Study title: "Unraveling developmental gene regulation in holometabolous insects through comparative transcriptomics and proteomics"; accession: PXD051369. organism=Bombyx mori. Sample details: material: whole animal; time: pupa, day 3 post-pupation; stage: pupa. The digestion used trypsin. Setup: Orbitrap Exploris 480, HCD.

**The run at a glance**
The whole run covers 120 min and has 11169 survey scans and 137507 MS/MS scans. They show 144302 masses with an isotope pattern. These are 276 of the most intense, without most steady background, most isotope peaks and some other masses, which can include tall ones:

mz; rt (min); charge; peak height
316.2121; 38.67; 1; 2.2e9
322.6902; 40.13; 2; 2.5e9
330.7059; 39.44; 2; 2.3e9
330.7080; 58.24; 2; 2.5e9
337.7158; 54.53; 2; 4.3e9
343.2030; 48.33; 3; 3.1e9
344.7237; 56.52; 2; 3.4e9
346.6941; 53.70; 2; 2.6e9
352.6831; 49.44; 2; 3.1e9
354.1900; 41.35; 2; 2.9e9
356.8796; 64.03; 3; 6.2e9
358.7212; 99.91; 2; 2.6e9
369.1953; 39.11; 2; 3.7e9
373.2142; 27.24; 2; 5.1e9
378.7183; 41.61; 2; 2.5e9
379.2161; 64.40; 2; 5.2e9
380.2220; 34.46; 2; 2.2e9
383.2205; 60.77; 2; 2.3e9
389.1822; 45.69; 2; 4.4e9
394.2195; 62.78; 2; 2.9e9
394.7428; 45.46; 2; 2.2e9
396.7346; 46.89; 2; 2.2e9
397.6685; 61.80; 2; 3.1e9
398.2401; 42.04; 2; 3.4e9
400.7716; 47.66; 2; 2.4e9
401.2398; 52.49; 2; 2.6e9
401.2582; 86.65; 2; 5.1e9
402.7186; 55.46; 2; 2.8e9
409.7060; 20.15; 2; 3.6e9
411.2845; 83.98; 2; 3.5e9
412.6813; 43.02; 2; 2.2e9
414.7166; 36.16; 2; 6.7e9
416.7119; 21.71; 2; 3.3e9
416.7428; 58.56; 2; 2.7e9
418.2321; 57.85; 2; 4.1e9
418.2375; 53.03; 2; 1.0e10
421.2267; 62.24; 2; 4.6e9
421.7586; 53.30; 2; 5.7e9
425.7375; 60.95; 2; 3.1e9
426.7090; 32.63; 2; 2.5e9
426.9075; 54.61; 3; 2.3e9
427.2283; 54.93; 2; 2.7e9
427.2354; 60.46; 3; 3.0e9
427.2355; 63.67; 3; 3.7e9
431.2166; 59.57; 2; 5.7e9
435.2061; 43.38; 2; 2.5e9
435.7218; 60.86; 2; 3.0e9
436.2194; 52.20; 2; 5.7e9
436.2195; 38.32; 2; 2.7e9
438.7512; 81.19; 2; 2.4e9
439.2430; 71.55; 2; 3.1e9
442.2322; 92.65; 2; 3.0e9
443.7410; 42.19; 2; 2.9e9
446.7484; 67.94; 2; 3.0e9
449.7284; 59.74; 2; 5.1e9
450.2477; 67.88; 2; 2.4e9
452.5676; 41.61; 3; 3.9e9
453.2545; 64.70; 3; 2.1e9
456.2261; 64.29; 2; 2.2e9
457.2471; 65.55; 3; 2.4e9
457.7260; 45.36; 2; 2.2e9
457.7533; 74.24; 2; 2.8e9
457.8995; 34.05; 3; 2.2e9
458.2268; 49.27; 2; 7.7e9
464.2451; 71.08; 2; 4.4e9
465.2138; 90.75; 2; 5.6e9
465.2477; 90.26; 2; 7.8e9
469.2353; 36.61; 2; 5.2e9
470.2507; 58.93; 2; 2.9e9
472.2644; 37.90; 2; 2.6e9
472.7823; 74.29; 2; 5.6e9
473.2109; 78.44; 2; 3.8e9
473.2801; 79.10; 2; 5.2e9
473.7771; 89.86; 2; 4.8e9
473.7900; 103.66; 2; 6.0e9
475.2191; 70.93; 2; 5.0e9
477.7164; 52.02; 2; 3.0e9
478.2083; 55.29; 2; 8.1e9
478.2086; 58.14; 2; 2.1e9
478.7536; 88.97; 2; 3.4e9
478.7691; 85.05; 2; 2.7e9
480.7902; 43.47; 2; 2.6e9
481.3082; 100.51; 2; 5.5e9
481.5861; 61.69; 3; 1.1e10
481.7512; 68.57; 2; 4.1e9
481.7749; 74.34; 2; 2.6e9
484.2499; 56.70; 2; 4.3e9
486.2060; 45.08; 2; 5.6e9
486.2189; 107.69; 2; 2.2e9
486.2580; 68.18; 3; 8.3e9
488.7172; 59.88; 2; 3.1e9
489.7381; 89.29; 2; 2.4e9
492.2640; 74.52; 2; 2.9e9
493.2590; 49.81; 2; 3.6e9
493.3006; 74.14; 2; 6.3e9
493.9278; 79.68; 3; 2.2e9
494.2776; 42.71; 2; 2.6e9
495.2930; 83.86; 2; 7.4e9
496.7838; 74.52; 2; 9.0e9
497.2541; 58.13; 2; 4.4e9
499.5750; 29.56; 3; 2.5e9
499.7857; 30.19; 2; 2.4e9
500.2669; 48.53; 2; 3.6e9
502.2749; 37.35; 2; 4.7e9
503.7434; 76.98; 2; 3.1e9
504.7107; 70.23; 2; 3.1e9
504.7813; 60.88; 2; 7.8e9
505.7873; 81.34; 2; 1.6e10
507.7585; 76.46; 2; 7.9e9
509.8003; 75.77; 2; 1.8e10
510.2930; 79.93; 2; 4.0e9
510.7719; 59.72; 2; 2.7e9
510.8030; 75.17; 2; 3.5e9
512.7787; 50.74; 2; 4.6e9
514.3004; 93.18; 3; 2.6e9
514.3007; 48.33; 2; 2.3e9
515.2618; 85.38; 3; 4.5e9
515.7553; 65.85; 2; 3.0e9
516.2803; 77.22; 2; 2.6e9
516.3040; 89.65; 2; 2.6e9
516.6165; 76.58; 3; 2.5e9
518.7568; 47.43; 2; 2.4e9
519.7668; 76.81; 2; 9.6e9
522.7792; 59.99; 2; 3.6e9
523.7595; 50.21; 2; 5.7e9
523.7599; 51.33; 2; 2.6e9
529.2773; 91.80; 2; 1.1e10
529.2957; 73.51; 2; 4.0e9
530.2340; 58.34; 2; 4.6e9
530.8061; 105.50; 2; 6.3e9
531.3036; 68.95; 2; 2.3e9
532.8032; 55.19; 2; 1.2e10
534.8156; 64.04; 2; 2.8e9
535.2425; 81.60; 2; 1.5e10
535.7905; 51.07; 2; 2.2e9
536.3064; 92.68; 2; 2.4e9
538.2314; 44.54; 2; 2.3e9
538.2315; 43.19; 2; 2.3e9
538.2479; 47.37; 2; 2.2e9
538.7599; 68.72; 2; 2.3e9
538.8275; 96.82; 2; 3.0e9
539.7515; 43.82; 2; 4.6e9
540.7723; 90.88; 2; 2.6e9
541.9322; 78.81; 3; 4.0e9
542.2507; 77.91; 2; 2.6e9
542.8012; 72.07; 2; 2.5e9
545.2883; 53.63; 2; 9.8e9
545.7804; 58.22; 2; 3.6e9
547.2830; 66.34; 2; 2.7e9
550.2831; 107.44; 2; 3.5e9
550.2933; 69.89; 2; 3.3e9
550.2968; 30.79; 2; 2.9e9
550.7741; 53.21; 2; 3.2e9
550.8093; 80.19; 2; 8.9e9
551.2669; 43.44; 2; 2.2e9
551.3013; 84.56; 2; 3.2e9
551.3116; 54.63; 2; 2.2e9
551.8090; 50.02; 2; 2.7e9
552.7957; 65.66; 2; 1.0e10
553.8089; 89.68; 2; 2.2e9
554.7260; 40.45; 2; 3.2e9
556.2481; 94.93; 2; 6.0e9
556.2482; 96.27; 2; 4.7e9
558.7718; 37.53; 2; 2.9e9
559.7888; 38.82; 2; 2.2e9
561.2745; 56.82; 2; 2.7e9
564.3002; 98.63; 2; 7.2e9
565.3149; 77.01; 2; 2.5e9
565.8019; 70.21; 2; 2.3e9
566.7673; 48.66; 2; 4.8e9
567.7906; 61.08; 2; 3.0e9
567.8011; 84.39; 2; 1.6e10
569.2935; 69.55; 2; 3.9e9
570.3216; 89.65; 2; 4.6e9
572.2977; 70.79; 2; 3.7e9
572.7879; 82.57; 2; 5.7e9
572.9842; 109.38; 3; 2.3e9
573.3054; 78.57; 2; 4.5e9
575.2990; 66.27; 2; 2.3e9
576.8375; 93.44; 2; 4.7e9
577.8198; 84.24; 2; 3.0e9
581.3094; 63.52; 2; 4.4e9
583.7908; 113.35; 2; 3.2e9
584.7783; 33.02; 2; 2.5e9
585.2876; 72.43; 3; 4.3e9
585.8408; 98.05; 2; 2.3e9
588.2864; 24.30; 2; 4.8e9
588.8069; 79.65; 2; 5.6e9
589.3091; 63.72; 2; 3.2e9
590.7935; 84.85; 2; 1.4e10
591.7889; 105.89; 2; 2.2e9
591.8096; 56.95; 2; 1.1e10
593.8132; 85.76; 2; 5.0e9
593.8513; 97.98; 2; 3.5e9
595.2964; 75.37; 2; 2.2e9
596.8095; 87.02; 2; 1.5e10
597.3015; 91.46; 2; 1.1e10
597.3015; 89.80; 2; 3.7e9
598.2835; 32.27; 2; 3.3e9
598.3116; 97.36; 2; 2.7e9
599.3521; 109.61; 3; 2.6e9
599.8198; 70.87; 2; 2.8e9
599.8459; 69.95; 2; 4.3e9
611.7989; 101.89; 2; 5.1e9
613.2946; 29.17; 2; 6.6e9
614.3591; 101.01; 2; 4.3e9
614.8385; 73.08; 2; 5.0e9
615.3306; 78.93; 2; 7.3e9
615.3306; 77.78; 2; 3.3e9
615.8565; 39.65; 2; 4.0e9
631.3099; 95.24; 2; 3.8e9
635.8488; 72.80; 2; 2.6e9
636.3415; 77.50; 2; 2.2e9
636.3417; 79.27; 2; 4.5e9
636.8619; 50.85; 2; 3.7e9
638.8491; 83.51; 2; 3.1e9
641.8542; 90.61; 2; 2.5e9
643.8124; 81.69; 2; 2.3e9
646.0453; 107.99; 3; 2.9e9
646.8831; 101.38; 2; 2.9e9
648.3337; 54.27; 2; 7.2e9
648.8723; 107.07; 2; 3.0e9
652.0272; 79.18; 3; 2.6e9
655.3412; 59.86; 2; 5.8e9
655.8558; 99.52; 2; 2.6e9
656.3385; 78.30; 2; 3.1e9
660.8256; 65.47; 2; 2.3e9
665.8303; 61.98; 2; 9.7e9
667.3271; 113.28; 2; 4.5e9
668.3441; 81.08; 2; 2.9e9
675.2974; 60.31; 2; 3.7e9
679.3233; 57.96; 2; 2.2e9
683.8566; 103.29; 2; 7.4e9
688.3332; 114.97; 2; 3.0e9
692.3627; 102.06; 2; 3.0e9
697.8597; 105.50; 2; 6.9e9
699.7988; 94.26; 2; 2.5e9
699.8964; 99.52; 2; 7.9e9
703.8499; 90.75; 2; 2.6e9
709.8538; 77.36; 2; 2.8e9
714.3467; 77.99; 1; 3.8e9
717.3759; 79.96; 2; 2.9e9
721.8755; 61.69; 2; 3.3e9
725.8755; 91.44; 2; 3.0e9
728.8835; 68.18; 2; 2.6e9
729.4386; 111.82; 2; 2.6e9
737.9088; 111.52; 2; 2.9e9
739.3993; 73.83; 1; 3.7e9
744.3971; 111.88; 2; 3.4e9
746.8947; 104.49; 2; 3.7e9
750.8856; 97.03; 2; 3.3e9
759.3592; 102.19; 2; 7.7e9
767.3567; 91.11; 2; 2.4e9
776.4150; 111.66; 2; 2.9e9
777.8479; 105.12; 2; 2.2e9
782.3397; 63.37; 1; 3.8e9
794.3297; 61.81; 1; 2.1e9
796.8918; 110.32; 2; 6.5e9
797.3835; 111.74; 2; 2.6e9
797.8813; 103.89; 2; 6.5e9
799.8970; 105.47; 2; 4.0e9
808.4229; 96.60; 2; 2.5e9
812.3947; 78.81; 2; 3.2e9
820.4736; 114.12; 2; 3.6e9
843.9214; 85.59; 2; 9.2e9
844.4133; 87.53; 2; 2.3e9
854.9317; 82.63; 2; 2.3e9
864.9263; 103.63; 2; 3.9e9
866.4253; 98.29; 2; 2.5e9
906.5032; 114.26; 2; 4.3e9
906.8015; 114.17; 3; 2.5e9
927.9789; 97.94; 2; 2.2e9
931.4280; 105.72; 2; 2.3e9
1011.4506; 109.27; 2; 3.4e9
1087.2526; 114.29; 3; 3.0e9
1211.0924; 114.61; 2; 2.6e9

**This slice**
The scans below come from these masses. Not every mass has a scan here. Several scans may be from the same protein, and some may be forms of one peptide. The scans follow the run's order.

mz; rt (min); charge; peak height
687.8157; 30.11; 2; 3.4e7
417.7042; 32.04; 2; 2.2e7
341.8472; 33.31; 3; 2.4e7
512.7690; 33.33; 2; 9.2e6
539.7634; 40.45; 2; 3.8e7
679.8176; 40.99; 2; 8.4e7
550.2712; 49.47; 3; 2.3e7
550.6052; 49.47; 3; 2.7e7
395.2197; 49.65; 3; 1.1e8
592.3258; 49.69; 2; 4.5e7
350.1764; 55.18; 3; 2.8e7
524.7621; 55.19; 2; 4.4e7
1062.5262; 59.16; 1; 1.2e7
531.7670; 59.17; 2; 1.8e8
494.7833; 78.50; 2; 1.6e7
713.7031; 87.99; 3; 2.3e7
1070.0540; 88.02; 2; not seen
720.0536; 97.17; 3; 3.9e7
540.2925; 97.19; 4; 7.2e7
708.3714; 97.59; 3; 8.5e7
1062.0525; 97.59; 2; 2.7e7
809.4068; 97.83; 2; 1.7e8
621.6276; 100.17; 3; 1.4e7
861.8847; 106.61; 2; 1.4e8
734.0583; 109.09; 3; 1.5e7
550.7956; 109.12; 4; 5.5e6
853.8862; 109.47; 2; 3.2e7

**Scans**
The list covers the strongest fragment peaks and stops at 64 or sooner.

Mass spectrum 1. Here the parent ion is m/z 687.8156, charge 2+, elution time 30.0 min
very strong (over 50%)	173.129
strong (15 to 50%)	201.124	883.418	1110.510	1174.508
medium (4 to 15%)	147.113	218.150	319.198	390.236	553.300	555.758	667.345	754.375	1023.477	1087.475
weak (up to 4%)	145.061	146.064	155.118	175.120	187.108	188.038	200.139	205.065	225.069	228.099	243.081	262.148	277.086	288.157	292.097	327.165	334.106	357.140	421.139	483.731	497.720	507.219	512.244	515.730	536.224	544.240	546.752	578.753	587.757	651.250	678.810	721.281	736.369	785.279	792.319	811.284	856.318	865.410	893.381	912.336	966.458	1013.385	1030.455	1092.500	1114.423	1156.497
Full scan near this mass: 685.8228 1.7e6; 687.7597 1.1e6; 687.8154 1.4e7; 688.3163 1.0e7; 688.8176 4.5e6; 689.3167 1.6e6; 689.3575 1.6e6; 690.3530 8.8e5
Peak annotations: y1 +K at 147.11 | y2 +A at 218.15 | y3 +T at 319.20 | y4 +A at 390.24 | y5 +Y at 553.30 | y6 +N at 667.35 | y7 +S at 754.38 | y8 +E at 883.42 | y9 +M[Oxidation] at 1030.46 | y9++ at 515.73 | y10 +G at 1087.48 | y10++ at 544.24 | y11 +S at 1174.51 | y11++ at 587.76 | b2 +TV at 201.12 | b3 +S at 288.16 | y2-H2O at 200.14 | y7-H2O at 736.37 | y8-H2O at 865.41 | y9-CH4SO at 966.46 | y9-CH4SO++ at 483.73 | y9-NH3++ at 507.22 | y10-CH4SO at 1023.48 | y10-CH4SO++ at 512.24 | y11-CH4SO at 1110.51 | y11-H2O at 1156.50 | y11-CH4SO++ at 555.76 | y11-H2O++ at 578.75 | b4-H2O at 327.17 | a2 at 173.13 | p-H2O++ at 678.81 | int(SG) at 145.06 | int(VS) at 187.11 | int(GM[Oxidation]) at 205.07 | int(M[Oxidation]E) at 277.09 | int(SGM[Oxidation]) at 292.10 | int(GM[Oxidation]E) at 334.11 | int(SGM[Oxidation]E) at 421.14
Putative IDs:
1) TVSGM[Oxidation]ESNYATAK - firm, 99%

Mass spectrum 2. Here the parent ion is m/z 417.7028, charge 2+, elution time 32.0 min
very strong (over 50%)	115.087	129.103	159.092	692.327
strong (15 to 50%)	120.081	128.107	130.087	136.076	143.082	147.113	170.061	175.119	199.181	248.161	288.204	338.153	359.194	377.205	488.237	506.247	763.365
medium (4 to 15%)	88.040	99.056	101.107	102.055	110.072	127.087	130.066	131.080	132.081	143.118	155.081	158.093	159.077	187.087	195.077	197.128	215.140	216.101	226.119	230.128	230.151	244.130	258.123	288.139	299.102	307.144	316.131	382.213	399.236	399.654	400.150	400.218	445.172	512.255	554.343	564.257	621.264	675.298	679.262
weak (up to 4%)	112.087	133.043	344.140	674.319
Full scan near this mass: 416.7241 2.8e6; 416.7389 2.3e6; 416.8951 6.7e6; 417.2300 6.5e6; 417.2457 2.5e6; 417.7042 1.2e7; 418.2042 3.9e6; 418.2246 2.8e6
Peak annotations: y1 +K at 147.11 | y2 +T at 248.16 | y3 +E at 377.21 | y4 +E at 506.25 | y5 +W at 692.33 | y6 +A at 763.37 | b2 +AA at 143.08 | y1-H2O at 129.10 | y1-NH3 at 130.09 | y2-H2O at 230.15 | y3-H2O at 359.19 | y4-H2O at 488.24 | y5-H2O at 674.32 | y5-NH3 at 675.30 | y5-NH3++ at 338.15 | a2 at 115.09 | int(AW-CO) at 230.13 | int(AW) at 258.12 | int(WE) at 316.13 | int(WEE) at 445.17 | immonium K at 101.11 | immonium E at 102.06 | immonium W at 159.09
Putative IDs:
1) AAWEETK - firm, 99%

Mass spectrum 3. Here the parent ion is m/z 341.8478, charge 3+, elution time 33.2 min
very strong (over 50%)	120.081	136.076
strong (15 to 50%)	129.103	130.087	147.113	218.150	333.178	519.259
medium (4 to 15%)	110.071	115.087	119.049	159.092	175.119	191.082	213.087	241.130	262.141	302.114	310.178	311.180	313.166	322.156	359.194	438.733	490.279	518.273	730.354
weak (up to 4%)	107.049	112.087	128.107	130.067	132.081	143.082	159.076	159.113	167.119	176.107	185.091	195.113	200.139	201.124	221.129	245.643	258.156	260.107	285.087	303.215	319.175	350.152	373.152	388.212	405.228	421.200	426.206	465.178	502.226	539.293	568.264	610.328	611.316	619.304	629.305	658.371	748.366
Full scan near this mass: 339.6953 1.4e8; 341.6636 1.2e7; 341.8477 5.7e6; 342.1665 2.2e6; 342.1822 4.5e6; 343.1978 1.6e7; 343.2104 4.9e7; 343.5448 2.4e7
Peak annotations: y1 +K at 147.11 | y2 +D at 262.14 | y3 +P at 359.19 | y5 +PY at 619.30 | y6++ +R at 388.21 | y7++ +T at 438.73 | b3 +FTR at 405.23 | b5++ +PY at 333.18 | y1-H2O at 129.10 | y1-NH3 at 130.09 | a2 at 221.13 | int(PD-CO) at 185.09 | int(PD) at 213.09 | int(TR) at 258.16 | int(TRPY) at 518.27 | immonium R-NH3 at 112.09 | immonium F at 120.08 | immonium Y at 136.08
Putative IDs:
1) FTRPYPDK - firm, 99%

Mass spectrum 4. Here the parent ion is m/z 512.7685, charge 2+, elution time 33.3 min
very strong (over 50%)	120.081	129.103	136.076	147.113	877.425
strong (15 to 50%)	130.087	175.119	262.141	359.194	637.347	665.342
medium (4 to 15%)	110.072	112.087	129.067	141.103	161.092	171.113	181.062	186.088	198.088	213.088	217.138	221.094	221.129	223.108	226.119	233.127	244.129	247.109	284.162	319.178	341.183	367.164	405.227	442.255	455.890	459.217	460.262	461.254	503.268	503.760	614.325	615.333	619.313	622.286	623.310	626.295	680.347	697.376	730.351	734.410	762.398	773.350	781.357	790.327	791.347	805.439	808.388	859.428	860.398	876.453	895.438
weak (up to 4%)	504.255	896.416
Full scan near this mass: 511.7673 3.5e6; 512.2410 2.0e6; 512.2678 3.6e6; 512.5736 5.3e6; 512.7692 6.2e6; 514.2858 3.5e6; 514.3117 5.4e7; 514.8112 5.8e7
Peak annotations: y1 +K at 147.11 | y2 +D at 262.14 | y3 +P at 359.19 | y5 +PY at 619.31 | y7 +TR at 876.45 | b3 +FTR at 405.23 | b5 +PY at 665.34 | b6 +P at 762.40 | b7 +D at 877.43 | y1-H2O at 129.10 | y1-NH3 at 130.09 | y2-H2O at 244.13 | y3-H2O at 341.18 | y7-NH3 at 859.43 | b7-NH3 at 860.40 | a2 at 221.13 | a5 at 637.35 | p-H2O++ at 503.27 | p-NH3++ at 503.76 | int(PD) at 213.09 | immonium R-NH3 at 112.09 | immonium F at 120.08 | immonium Y at 136.08
Putative IDs:
1) FTRPYPDK via the M+1 peak - firm, 98%

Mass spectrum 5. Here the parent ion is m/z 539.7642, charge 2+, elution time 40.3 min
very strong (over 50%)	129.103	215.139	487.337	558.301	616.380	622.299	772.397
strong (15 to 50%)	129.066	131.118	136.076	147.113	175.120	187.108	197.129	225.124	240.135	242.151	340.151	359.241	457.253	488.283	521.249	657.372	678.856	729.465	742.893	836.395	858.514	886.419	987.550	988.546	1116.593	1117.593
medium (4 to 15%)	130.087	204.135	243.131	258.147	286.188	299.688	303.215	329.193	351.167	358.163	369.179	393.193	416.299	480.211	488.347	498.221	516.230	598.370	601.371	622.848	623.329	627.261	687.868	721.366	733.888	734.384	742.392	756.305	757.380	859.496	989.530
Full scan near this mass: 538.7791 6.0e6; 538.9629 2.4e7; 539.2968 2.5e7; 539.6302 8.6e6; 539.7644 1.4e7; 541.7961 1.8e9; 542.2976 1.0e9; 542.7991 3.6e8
Peak annotations: y1 +R at 175.12 | y3 +AM[Oxidation] at 393.19 | y4 +Q at 521.25 | y5 +T at 622.30 | y6 +V at 721.37 | y7 +D at 836.40 | b2 +EI at 243.13 | b3 +D at 358.16 | b7 at 757.38 | y3-CH4SO at 329.19 | y4-CH4SO at 457.25 | y5-CH4SO at 558.30 | y6-CH4SO at 657.37 | y7-CH4SO at 772.40 | b2-H2O at 225.12 | b3-H2O at 340.15 | a2 at 215.14
Putative IDs:
1) EIDVTQAM[Oxidation]R - firm, 99%

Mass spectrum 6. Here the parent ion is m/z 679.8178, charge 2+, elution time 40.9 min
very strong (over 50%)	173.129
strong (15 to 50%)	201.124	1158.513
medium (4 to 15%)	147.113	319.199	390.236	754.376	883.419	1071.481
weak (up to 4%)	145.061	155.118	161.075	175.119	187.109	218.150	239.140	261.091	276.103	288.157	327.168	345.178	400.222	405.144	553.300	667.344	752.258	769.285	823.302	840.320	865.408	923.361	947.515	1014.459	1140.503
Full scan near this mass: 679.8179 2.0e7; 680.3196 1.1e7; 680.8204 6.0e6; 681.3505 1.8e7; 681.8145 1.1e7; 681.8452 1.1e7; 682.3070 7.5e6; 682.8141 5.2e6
Against scan 1, this peptide measures about 16.00 Da lighter. Shared peaks include scan 1's y1, y2, y3, y4, y5, y6, y7 and y8. Shifted by that mass: scan 1's y9 to 1014.46, y10 to 1071.48, y11 to 1158.51.
Peak annotations: y1 +K at 147.11 | y2 +A at 218.15 | y3 +T at 319.20 | y4 +A at 390.24 | y5 +Y at 553.30 | y6 +N at 667.34 | y7 +S at 754.38 | y8 +E at 883.42 | y9 +M at 1014.46 | y10 +G at 1071.48 | y11 +S at 1158.51 | b2 +TV at 201.12 | b3 +S at 288.16 | b4 +G at 345.18 | y8-H2O at 865.41 | y11-H2O at 1140.50 | b4-H2O at 327.17 | a2 at 173.13 | int(SG) at 145.06 | int(VS) at 187.11 | int(ME) at 261.09 | int(SGM) at 276.10 | int(SGME) at 405.14
Putative IDs:
1) TVSGMESNYATAK - firm, 99%

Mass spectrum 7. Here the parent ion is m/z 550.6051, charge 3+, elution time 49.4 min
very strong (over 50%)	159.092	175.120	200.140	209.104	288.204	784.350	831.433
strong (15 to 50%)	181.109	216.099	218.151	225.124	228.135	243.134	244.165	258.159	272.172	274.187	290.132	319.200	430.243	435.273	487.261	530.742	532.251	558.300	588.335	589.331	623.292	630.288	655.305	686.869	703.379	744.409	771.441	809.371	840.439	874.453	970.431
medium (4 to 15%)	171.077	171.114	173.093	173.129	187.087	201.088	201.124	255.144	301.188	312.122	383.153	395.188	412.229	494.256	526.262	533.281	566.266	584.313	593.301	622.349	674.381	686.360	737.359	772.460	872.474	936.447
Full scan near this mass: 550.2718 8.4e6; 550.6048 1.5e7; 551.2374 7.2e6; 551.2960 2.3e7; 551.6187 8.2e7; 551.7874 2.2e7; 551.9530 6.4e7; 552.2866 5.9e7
Peak annotations: y2 +AK at 218.15 | y3 +T at 319.20 | y7 at 589.33 | y8 +N at 703.38 | y9 +H at 840.44 | b2 +HA at 209.10 | b3 +W at 395.19 | b4 +V at 494.26 | b5 +E at 623.29 | b6 +W at 809.37 | b8++ +HN at 530.74 | b9++ +A at 566.27 | b11++ +AG at 630.29 | y2-H2O at 200.14 | y2-NH3 at 201.12 | y3-H2O at 301.19 | y8-NH3 at 686.36 | a2 at 181.11 | immonium W at 159.09
Putative IDs:
1) HAWVEWHNAAGATAK via the M+1 peak - firm, 99%

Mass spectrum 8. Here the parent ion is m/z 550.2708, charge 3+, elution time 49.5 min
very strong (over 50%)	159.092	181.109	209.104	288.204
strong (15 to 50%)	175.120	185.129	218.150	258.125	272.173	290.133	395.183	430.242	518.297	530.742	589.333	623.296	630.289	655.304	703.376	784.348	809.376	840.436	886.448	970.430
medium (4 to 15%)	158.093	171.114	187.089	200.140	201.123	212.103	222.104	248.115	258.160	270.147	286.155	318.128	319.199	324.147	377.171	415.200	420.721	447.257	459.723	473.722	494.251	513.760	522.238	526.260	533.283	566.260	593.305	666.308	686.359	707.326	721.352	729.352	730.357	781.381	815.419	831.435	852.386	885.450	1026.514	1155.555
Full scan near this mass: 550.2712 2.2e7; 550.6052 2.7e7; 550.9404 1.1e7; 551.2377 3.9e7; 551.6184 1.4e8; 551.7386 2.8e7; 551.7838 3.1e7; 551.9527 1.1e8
Peak annotations: y2 +AK at 218.15 | y3 +T at 319.20 | y5 +GA at 447.26 | y6 +A at 518.30 | y7 +A at 589.33 | y8 +N at 703.38 | y9 +H at 840.44 | y9++ at 420.72 | y10 +W at 1026.51 | y10++ at 513.76 | y11 +E at 1155.56 | b2 +HA at 209.10 | b3 +W at 395.18 | b4 +V at 494.25 | b5 +E at 623.30 | b6 +W at 809.38 | b7++ +H at 473.72 | b8++ +N at 530.74 | b9++ +A at 566.26 | b11++ +AG at 630.29 | y2-H2O at 200.14 | y2-NH3 at 201.12 | b3-H2O at 377.17 | b13-H2O++ at 707.33 | a2 at 181.11 | a6 at 781.38 | int(AW) at 258.13 | int(WV-CO) at 258.16 | int(WV) at 286.16 | int(WH) at 324.15 | int(WVE) at 415.20 | immonium W at 159.09
Putative IDs:
1) HAWVEWHNAAGATAK - firm, 99%

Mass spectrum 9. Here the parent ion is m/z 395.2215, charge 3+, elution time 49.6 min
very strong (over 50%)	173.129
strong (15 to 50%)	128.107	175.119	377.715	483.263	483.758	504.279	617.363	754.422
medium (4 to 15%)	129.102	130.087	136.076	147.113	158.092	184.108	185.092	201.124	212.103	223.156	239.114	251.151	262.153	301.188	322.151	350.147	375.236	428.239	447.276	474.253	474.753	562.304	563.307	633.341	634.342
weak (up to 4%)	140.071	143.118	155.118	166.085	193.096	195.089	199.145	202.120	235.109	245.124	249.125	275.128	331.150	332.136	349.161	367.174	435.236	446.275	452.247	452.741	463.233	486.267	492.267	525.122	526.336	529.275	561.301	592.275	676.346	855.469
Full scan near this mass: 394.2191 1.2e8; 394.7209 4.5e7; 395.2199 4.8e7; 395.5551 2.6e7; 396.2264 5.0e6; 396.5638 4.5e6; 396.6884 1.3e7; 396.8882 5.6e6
Peak annotations: y1 +R at 175.12 | y2 +S at 262.15 | y3 +L at 375.24 | y4 +E at 504.28 | y5 +L at 617.36 | y6 +H at 754.42 | y6++ at 377.72 | y7 +T at 855.47 | y7++ at 428.24 | y8++ +Q at 492.27 | b2 +SI at 201.12 | y1-NH3 at 158.09 | y2-NH3 at 245.12 | y4-H2O at 486.27 | y8-H2O++ at 483.26 | y8-NH3++ at 483.76 | a2 at 173.13 | a3 at 301.19 | int(HL-CO) at 223.16 | int(TH) at 239.11 | int(HL) at 251.15 | int(QTH-H2O) at 349.16 | int(QTH) at 367.17
Putative IDs:
1) SIQTHLELSR - firm, 99%

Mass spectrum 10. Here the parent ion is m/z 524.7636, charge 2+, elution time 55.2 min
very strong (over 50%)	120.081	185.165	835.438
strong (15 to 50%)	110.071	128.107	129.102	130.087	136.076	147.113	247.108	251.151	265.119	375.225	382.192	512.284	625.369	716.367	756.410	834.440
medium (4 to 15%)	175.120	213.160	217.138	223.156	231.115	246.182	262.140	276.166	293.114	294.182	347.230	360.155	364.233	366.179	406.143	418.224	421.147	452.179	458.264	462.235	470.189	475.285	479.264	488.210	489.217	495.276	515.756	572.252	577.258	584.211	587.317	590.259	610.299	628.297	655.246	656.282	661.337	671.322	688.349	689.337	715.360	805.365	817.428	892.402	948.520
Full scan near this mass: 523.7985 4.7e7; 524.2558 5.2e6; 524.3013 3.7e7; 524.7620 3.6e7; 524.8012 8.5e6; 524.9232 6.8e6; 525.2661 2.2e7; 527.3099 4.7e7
Peak annotations: y1 +K at 147.11 | y2 +D at 262.14 | y3 +L at 375.23 | y4 +H at 512.28 | y5 +L at 625.37 | y6 +M at 756.41 | b2 +EY at 293.11 | y1-H2O at 129.10 | y1-NH3 at 130.09 | b3-H2O at 406.14 | b5-H2O at 656.28 | a2 at 265.12 | p-H2O++ at 515.76 | int(LHL) at 364.23 | int(HLD) at 366.18 | int(MLH) at 382.19 | int(LHLD) at 479.26 | int(MLHL) at 495.28 | immonium H at 110.07 | immonium Y at 136.08
Putative IDs:
1) EYMLHLDK - firm, 99%

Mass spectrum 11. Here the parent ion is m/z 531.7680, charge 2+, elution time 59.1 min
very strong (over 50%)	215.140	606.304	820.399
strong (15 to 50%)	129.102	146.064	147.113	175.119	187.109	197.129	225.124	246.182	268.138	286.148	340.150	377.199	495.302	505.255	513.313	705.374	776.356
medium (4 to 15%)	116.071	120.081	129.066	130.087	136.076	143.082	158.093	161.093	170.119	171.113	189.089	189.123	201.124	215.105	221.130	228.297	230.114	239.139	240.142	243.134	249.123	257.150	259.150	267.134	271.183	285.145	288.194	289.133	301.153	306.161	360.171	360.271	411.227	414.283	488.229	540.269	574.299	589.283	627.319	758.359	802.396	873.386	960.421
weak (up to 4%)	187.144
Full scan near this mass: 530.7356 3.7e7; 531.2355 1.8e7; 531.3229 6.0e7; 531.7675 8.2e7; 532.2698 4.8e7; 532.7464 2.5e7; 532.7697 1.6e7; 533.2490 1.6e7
Against scan 5, this peptide measures about 15.99 Da lighter. Shared peaks include scan 5's b2 and y1. Moved by the same mass: that scan's y3 to 377.20, y4 to 505.26, y5 to 606.30, y6 to 705.37, y7 to 820.40.
Peak annotations: y1 +R at 175.12 | y2 +M at 306.16 | y3 +A at 377.20 | y4 +Q at 505.26 | y5 +T at 606.30 | y6 +V at 705.37 | y7 +D at 820.40 | b2 +EI at 243.13 | y1-NH3 at 158.09 | y2-NH3 at 289.13 | y3-NH3 at 360.17 | y4-NH3 at 488.23 | y5-NH3 at 589.28 | y7-H2O at 802.40 | b2-H2O at 225.12 | b3-H2O at 340.15 | b5-H2O at 540.27 | a2 at 215.14 | int(DV-CO) at 187.11 | int(VT) at 201.12 | int(DV) at 215.11 | int(TQ) at 230.11 | int(TQA) at 301.15
Putative IDs:
1) EIDVTQAMR - firm, 99%

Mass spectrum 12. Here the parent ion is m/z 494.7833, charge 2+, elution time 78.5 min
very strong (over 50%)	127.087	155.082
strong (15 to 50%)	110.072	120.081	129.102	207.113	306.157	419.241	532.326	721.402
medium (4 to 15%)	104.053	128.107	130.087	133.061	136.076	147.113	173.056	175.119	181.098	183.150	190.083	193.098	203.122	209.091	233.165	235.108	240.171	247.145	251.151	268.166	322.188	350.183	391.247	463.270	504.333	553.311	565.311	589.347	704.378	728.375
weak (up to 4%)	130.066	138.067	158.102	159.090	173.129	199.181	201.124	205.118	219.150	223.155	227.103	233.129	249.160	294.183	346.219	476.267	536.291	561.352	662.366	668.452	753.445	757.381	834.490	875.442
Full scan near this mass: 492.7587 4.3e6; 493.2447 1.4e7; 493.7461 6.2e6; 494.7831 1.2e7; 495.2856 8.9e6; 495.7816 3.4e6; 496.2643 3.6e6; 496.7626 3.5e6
Peak annotations: y1 +N at 133.06 | y2 +G at 190.08 | y5 +HLL at 553.31 | y7 +PA at 721.40 | y8 +I at 834.49 | b2 +GP at 155.08 | b3 +I at 268.17 | y2-NH3 at 173.06 | y7-NH3 at 704.38 | a2 at 127.09 | a3 at 240.17 | int(HL-CO) at 223.16 | int(HL) at 251.15 | int(PAH) at 306.16 | int(AHL) at 322.19 | int(IPAH) at 419.24 | int(PAHLL) at 532.33 | int(PAHLLG) at 589.35 | immonium H at 110.07
Putative IDs:
1) GPIPAHLLGN - good, 95%

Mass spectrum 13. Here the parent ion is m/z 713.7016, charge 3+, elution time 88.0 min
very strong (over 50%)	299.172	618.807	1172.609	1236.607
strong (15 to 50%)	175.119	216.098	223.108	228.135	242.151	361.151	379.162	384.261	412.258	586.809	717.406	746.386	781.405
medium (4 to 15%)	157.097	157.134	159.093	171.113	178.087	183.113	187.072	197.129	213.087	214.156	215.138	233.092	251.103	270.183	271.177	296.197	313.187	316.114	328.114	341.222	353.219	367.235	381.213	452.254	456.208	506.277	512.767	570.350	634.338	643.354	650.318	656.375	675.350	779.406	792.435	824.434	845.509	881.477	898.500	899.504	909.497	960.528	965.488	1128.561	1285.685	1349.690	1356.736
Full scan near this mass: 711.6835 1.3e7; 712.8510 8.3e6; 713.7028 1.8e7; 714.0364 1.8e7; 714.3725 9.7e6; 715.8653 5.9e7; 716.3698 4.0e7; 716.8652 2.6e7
Peak annotations: y1 +R at 175.12 | y4 +ALM[Oxidation] at 506.28 | y5 +Q at 634.34 | y6 +F at 781.41 | y7 +K at 909.50 | y8++ +D at 512.77 | y10 +PD at 1236.61 | y10++ at 618.81 | y11 +L at 1349.69 | y11++ at 675.35 | y13++ +AA at 746.39 | y15++ +GV at 824.43 | b2 +YS at 251.10 | b3 +Q at 379.16 | y6-CH4SO at 717.41 | y8-CH4SO at 960.53 | y10-CH4SO at 1172.61 | y10-CH4SO++ at 586.81 | y11-CH4SO at 1285.69 | y11-CH4SO++ at 643.35 | y12-CH4SO at 1356.74 | y15-CH4SO++ at 792.44 | b2-H2O at 233.09 | b3-H2O at 361.15 | a2 at 223.11 | int(GVA) at 228.14 | int(VAA) at 242.15 | int(LGV) at 270.18 | int(QLG) at 299.17 | int(QAL) at 313.19 | int(PDD) at 328.11 | int(AALP) at 353.22 | int(PDDK) at 456.21
Putative IDs:
1) YSQLGVAALPDDKFQALM[Oxidation]R - firm, 99%

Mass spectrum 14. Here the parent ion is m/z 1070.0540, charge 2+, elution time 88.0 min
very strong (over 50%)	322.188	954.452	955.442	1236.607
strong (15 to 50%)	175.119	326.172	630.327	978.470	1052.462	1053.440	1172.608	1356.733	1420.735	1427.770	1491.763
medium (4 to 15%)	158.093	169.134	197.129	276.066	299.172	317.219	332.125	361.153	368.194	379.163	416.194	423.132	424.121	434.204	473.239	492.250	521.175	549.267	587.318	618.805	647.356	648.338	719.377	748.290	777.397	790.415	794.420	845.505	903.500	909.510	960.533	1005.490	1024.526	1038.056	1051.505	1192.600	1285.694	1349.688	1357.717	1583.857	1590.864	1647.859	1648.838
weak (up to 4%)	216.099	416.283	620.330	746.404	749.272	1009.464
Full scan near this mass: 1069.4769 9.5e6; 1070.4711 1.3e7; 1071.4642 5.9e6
Same neutral mass as scan 13, at another charge and at about the same time. The peaks in common include scan 13's b3, y1, y7, y10, y10++ and y11.
Peak annotations: y1 +R at 175.12 | y7 at 909.51 | y8 +D at 1024.53 | y10 +PD at 1236.61 | y10++ at 618.81 | y11 +L at 1349.69 | y12 +A at 1420.74 | y13 +A at 1491.76 | y15 +GV at 1647.86 | b3 +YSQ at 379.16 | b4 +L at 492.25 | b5 +G at 549.27 | b6 +V at 648.34 | b7 +A at 719.38 | b8 +A at 790.42 | b9 +L at 903.50 | y1-NH3 at 158.09 | y7-CH4SO at 845.51 | y8-CH4SO at 960.53 | y10-CH4SO at 1172.61 | y11-CH4SO at 1285.69 | y12-CH4SO at 1356.73 | y13-CH4SO at 1427.77 | y15-CH4SO at 1583.86 | b3-H2O at 361.15 | b6-H2O at 630.33 | p-CH4SO++ at 1038.06 | int(QLG) at 299.17 | int(LPD) at 326.17
Putative IDs:
1) YSQLGVAALPDDKFQALM[Oxidation]R - firm, 99%

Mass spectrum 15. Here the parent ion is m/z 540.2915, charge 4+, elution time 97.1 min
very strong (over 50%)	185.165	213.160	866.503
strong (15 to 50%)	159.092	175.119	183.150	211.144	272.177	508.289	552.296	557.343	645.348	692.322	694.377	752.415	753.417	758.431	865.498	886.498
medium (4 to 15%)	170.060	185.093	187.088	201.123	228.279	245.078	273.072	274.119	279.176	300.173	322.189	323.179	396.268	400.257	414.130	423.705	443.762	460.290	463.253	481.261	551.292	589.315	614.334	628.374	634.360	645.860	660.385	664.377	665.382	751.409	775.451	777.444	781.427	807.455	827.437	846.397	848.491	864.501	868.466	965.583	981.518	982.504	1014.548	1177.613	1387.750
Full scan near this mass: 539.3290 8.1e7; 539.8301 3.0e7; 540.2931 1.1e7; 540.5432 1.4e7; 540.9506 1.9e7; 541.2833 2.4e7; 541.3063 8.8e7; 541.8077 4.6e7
Peak annotations: y1 +R at 175.12 | y4 +AYV at 508.29 | y5 +H at 645.35 | y5++ at 323.18 | y6 +L at 758.43 | y7 +Q at 886.50 | y8 +Q at 1014.55 | y9 +Y at 1177.61 | y9++ at 589.32 | y10++ +L at 645.86 | y11 +P at 1387.75 | y11++ at 694.38 | y11+++ at 463.25 | b2 +LW at 300.17 | b7 at 868.47 | a2 at 272.18 | int(LHA) at 322.19 | immonium W at 159.09
Putative IDs:
1) LWEDVKPLYQQLHAYVR - firm, 99%
Probably mixed in: LHFFM[Oxidation]PGFAPLTAR/3 at m/z 540.95, with y4 at 460.29 | y5 at 557.34 | y6 at 628.37 | b5 at 692.32 | y7 at 775.45 | b7 at 846.40

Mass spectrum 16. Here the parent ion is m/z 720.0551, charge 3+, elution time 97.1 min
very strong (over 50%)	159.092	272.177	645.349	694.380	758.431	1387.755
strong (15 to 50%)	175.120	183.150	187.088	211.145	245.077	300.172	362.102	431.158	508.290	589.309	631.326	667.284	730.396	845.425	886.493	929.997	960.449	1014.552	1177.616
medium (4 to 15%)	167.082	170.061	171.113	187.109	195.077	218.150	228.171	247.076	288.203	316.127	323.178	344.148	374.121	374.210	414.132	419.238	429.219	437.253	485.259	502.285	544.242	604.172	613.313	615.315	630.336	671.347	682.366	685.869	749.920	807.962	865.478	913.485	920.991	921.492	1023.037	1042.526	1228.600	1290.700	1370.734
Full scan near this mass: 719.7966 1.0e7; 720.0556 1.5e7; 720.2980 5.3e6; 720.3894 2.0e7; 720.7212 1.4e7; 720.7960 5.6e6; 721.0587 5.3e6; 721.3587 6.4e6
Same neutral mass as scan 15, in a different charge state and at about the same time. The peaks in common include scan 15's y5++, y6, y7, y8, y9, y9++, y11 and y11++.
Peak annotations: y1 +R at 175.12 | y3 +YV at 437.25 | y4 +A at 508.29 | y5 +H at 645.35 | y5++ at 323.18 | y6 +L at 758.43 | y7 +Q at 886.49 | y8 +Q at 1014.55 | y9 +Y at 1177.62 | y9++ at 589.31 | y10 +L at 1290.70 | y11 +P at 1387.76 | y11++ at 694.38 | y13++ +VK at 807.96 | y14++ +D at 865.48 | y15++ +E at 930.00 | y16++ +W at 1023.04 | y16+++ at 682.37 | b2 +LW at 300.17 | b3 +E at 429.22 | b4 +D at 544.24 | y3-H2O at 419.24 | y11-NH3 at 1370.73 | y11-NH3++ at 685.87 | y12-NH3++ at 749.92 | y15-H2O++ at 920.99 | y15-NH3++ at 921.49 | a2 at 272.18 | int(PL-CO) at 183.15 | int(PL) at 211.15 | int(VK) at 228.17 | int(ED) at 245.08 | int(EDV) at 344.15 | int(PLY) at 374.21 | int(WED) at 431.16 | immonium W at 159.09
Putative IDs:
1) LWEDVKPLYQQLHAYVR - firm, 99%

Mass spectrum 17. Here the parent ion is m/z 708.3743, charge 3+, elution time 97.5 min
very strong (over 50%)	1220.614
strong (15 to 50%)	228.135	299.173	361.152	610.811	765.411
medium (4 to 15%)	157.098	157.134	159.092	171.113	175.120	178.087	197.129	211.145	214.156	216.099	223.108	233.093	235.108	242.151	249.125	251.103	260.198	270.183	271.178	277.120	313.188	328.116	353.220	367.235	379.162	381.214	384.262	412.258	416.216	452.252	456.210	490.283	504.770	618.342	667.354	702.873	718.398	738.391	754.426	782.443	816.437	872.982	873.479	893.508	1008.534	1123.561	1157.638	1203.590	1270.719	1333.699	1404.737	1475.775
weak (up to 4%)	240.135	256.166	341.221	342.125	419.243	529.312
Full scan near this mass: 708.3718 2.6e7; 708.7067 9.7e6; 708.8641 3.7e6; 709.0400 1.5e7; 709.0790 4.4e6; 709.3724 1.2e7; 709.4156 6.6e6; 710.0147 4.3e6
Against scan 13, this peptide measures about 15.98 Da lighter. Recurring here: that scan's b2, b3 and y1. Shifted by that mass, divided by the ion's charge: scan 13's y4 to 490.28, y5 to 618.34, y6 to 765.41, y7 to 893.51, y8++ to 504.77.
Peak annotations: y1 +R at 175.12 | y3 +LM at 419.24 | y4 +A at 490.28 | y5 +Q at 618.34 | y6 +F at 765.41 | y7 +K at 893.51 | y8 +D at 1008.53 | y8++ at 504.77 | y9 +D at 1123.56 | y10 +P at 1220.61 | y10++ at 610.81 | y11 +L at 1333.70 | y11++ at 667.35 | y12 +A at 1404.74 | y12++ at 702.87 | y13 +A at 1475.78 | y13++ at 738.39 | y15++ +GV at 816.44 | y16++ +L at 872.98 | b2 +YS at 251.10 | b3 +Q at 379.16 | y10-NH3 at 1203.59 | b2-H2O at 233.09 | b3-H2O at 361.15 | a2 at 223.11 | int(GV) at 157.10 | int(LG) at 171.11 | int(LP) at 211.15 | int(QL-CO) at 214.16 | int(SQ) at 216.10 | int(GVA) at 228.14 | int(QL) at 242.15 | int(AAL) at 256.17 | int(LGV) at 270.18 | int(QLG) at 299.17 | int(QAL) at 313.19 | int(PDD) at 328.12 | int(LGVA) at 341.22 | int(AALP) at 353.22 | int(PDDK) at 456.21 | y16++ isotope at 873.48
Putative IDs:
1) YSQLGVAALPDDKFQALMR - firm, 99%

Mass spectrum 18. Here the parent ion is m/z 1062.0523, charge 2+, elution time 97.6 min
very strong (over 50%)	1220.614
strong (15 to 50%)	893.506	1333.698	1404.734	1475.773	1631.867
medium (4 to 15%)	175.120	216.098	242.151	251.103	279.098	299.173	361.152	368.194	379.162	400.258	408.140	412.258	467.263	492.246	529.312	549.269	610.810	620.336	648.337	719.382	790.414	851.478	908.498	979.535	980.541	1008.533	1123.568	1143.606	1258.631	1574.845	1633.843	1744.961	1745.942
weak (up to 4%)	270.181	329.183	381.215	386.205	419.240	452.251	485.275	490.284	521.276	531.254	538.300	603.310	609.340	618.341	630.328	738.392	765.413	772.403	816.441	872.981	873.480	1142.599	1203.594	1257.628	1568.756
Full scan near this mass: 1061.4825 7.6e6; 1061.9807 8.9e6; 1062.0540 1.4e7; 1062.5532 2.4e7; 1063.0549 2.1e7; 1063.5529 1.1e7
Same neutral mass as scan 17, at another charge and at about the same time. Shared peaks include that scan's y10, y10++, y11, y12, y13, y13++, y15++ and y16++.
Peak annotations: y1 +R at 175.12 | y3 +LM at 419.24 | y4 +A at 490.28 | y5 +Q at 618.34 | y6 +F at 765.41 | y7 +K at 893.51 | y8 +D at 1008.53 | y9 +D at 1123.57 | y10 +P at 1220.61 | y10++ at 610.81 | y11 +L at 1333.70 | y12 +A at 1404.73 | y13 +A at 1475.77 | y13++ at 738.39 | y14 +V at 1574.85 | y15 +G at 1631.87 | y15++ at 816.44 | y16 +L at 1744.96 | y16++ at 872.98 | b2 +YS at 251.10 | b3 +Q at 379.16 | b4 +L at 492.25 | b5 +G at 549.27 | b6 +V at 648.34 | b7 +A at 719.38 | b8 +A at 790.41 | b15 at 1633.84 | y10-NH3 at 1203.59 | b3-H2O at 361.15 | b5-H2O at 531.25 | b6-H2O at 630.33 | b8-H2O at 772.40 | a5 at 521.28 | int(SQ) at 216.10 | int(QL) at 242.15 | int(LGV) at 270.18 | int(QLG) at 299.17 | int(SQL) at 329.18 | int(SQLG) at 386.21 | y16++ isotope at 873.48
Putative IDs:
1) YSQLGVAALPDDKFQALMR - firm, 99%
Probably mixed in: YDEFYFDYAGPPQPSAVR/2 at m/z 1061.48, with b2 at 279.10 | b3 at 408.14 | y5 at 529.31 | y8 at 851.48 | y9 at 908.50 | y10 at 979.54 | y11 at 1142.60 | y12 at 1257.63

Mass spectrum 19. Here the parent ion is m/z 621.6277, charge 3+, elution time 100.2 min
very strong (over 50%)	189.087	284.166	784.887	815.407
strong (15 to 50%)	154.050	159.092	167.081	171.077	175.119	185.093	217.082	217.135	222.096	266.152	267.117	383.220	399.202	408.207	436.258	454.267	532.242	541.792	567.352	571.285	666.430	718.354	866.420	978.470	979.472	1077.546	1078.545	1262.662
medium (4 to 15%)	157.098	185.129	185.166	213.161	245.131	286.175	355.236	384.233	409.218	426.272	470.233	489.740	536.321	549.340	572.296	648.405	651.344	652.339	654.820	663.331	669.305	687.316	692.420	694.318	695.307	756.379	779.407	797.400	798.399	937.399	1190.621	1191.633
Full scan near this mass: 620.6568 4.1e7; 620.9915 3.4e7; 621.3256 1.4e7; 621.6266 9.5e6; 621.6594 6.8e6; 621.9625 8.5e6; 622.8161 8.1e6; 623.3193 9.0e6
Peak annotations: y1 +R at 175.12 | y5 at 692.42 | y8++ +FQD at 541.79 | y10++ +QD at 663.33 | y11++ +W at 756.38 | y12++ +G at 784.89 | y13++ +Y at 866.42 | y10-NH3++ at 654.82 | a2 at 267.12 | immonium W at 159.09
Putative IDs:
1) MYGWQDFQDFTLRR - firm, 99%
Probably mixed in: SEPSVVAIVYPFTADHK/3 at m/z 620.66, with b2 at 217.08 | y3 at 399.20 | y5 at 571.29 | y6 at 718.35 | y7 at 815.41 | y8 at 978.47 | y9 at 1077.55 | y10 at 1190.62

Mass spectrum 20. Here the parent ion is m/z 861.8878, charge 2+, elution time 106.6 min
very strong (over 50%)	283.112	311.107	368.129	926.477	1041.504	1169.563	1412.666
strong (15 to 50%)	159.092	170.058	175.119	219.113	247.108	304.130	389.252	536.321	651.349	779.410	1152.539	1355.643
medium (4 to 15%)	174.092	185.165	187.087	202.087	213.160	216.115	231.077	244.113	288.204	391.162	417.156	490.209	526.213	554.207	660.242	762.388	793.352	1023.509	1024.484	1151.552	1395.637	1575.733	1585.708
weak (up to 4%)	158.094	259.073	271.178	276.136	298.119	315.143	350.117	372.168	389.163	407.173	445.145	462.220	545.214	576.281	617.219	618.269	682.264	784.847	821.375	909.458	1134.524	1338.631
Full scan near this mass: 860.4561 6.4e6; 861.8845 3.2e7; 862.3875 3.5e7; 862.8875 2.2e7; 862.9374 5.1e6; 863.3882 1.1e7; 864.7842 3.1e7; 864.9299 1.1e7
Peak annotations: y1 +R at 175.12 | y2 +L at 288.20 | y3 +T at 389.25 | y4 +F at 536.32 | y5 +D at 651.35 | y6 +Q at 779.41 | y7 +F at 926.48 | y8 +D at 1041.50 | y9 +Q at 1169.56 | y10 +W at 1355.64 | y11 +G at 1412.67 | y12 +Y at 1575.73 | b2 +M[Oxidation]Y at 311.11 | b3 +G at 368.13 | b4 +W at 554.21 | b5 +Q at 682.26 | y1-NH3 at 158.09 | y2-NH3 at 271.18 | y6-NH3 at 762.39 | y7-NH3 at 909.46 | y8-NH3 at 1024.48 | y9-H2O at 1151.55 | y9-NH3 at 1152.54 | y9-H2O++ at 576.28 | y11-NH3 at 1395.64 | b2-CH4SO at 247.11 | b3-CH4SO at 304.13 | b3-H2O at 350.12 | b4-CH4SO at 490.21 | b5-CH4SO at 618.27 | a2 at 283.11 | a4 at 526.21 | int(FQ) at 276.14 | int(GWQ) at 372.17 | int(QDF) at 391.16 | int(YGW) at 407.17 | immonium W at 159.09
Putative IDs:
1) M[Oxidation]YGWQDFQDFTLR - firm, 99%

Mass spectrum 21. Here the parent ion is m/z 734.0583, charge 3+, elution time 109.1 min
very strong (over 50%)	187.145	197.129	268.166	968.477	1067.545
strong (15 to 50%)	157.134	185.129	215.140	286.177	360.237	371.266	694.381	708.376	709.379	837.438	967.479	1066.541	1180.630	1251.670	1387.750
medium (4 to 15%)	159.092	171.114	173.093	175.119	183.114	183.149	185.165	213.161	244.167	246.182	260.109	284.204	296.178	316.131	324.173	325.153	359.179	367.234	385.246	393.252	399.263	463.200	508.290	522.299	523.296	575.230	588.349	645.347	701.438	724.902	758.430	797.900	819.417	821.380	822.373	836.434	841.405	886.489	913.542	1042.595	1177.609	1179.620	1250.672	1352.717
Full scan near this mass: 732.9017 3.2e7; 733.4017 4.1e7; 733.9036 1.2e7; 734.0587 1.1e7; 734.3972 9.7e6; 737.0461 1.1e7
Peak annotations: y1 +R at 175.12 | y4 +AYV at 508.29 | y5 +H at 645.35 | y6 +L at 758.43 | y7 +Q at 886.49 | y9 +YQ at 1177.61 | y11 +PL at 1387.75 | y11++ at 694.38 | b2-H2O at 324.17 | immonium W at 159.09
Putative IDs:
1) [Acetyl]-LWEDVKPLYQQLHAYVR - speculative, 35%

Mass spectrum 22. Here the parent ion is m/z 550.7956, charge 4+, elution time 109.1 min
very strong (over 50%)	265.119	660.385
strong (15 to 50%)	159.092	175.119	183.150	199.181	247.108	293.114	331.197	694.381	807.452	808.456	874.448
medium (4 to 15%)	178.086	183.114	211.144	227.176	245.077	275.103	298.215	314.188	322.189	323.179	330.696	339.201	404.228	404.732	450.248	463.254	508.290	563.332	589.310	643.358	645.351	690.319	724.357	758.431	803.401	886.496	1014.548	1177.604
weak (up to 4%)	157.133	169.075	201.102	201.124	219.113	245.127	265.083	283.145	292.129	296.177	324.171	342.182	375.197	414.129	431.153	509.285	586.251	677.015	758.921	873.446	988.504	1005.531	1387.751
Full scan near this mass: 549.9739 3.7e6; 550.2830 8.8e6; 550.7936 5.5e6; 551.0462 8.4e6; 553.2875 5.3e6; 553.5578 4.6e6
Compared with scan 16, the neutral mass is about 42.01 Da heavier. Shared peaks include scan 16's y5++, y6, y7, y8, y9, y9++, y11 and y11++. Moved by the same mass: scan 16's b2 to 342.18, b4 to 586.25.
Peak annotations: y1 +R at 175.12 | y4 +AYV at 508.29 | y5 +H at 645.35 | y5++ at 323.18 | y6 +L at 758.43 | y7 +Q at 886.50 | y8 +Q at 1014.55 | y9 +Y at 1177.60 | y9++ at 589.31 | y11 +PL at 1387.75 | y11++ at 694.38 | y11+++ at 463.25 | b2 +[Acetyl]-LW at 342.18 | b4 +ED at 586.25 | b2-H2O at 324.17 | b8-H2O at 1005.53 | b14-H2O++ at 873.45 | a2 at 314.19 | immonium W at 159.09
Putative IDs:
1) [Acetyl]-LWEDVKPLYQQLHAYVR - good, 85%

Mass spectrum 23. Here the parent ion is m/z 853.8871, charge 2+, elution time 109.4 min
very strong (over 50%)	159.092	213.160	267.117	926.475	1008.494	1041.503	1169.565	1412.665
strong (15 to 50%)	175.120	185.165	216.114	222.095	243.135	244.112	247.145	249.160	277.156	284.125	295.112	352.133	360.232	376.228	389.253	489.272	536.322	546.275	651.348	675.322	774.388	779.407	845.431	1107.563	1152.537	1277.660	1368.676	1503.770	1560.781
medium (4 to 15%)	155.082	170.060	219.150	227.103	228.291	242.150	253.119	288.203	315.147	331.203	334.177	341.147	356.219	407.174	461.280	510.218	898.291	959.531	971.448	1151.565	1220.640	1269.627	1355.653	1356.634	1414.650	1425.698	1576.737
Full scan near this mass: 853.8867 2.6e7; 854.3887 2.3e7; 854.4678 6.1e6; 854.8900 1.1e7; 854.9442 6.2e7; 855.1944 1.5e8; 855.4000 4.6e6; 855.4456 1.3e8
Compared with scan 20, this peptide measures about 16.00 Da lighter. Shared peaks include scan 20's y4, y5, y6, y7, y8, y9, y10 and y11. Moved by the same mass: scan 20's b2 to 295.11, b3 to 352.13.
Peak annotations: y1 +R at 175.12 | y2 +L at 288.20 | y3 +T at 389.25 | y4 +F at 536.32 | y5 +D at 651.35 | y6 +Q at 779.41 | y7 +F at 926.48 | y8 +D at 1041.50 | y9 +Q at 1169.57 | y10 +W at 1355.65 | y11 +G at 1412.67 | b2 +MY at 295.11 | b3 +G at 352.13 | y9-NH3 at 1152.54 | a2 at 267.12 | int(WQ) at 315.15 | int(YGW) at 407.17 | immonium W at 159.09
Putative IDs:
1) MYGWQDFQDFTLR - firm, 99%

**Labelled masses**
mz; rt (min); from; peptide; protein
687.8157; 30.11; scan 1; TVSGM[Oxidation]ESNYATAK; BmAcer
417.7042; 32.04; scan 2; AAWEETK; BmAcer
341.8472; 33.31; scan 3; FTRPYPDK; BmAcer
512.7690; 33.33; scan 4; FTRPYPDK via the M+1 peak; BmAcer
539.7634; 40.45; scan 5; EIDVTQAM[Oxidation]R; BmAcer
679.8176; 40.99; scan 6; TVSGMESNYATAK; BmAcer
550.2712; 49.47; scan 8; HAWVEWHNAAGATAK; BmAcer
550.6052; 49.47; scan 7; HAWVEWHNAAGATAK via the M+1 peak; BmAcer
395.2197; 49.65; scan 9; SIQTHLELSR; BmAcer
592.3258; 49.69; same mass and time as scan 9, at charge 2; SIQTHLELSR; BmAcer
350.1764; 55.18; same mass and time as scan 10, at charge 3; EYMLHLDK; BmAcer
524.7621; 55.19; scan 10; EYMLHLDK; BmAcer
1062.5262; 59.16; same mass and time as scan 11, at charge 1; EIDVTQAMR; BmAcer
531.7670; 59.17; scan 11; EIDVTQAMR; BmAcer
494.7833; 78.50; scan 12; GPIPAHLLGN; BmAcer
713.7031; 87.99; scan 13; YSQLGVAALPDDKFQALM[Oxidation]R; BmAcer
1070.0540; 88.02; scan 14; YSQLGVAALPDDKFQALM[Oxidation]R; BmAcer
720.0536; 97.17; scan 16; LWEDVKPLYQQLHAYVR; BmAcer
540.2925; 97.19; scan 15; LWEDVKPLYQQLHAYVR; BmAcer
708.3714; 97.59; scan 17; YSQLGVAALPDDKFQALMR; BmAcer
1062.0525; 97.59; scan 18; YSQLGVAALPDDKFQALMR; BmAcer
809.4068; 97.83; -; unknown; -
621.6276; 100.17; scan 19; MYGWQDFQDFTLRR; BmAcer
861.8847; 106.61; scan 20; M[Oxidation]YGWQDFQDFTLR; BmAcer
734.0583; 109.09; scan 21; [Acetyl]-LWEDVKPLYQQLHAYVR (only a guess); BmAcer, if the peptide is right
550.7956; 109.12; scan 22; [Acetyl]-LWEDVKPLYQQLHAYVR; BmAcer
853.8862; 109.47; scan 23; MYGWQDFQDFTLR; BmAcer

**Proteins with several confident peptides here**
- Scans 1, 2, 3, 4, 5, 6, 7, 8, 9, 10, 11, 12, 13, 14, 15, 16, 17, 18, 19, 20, 22 and 23: 12 peptides of Angiotensin-converting enzyme (BmAcer, Q9NDS8). These scans cover residues 38-45, 73-82, 86-106, 111-142, 175-189, 231-247, 263-272, 284-291 and 293-301 of its 648 residues. Scan 21 may belong here too.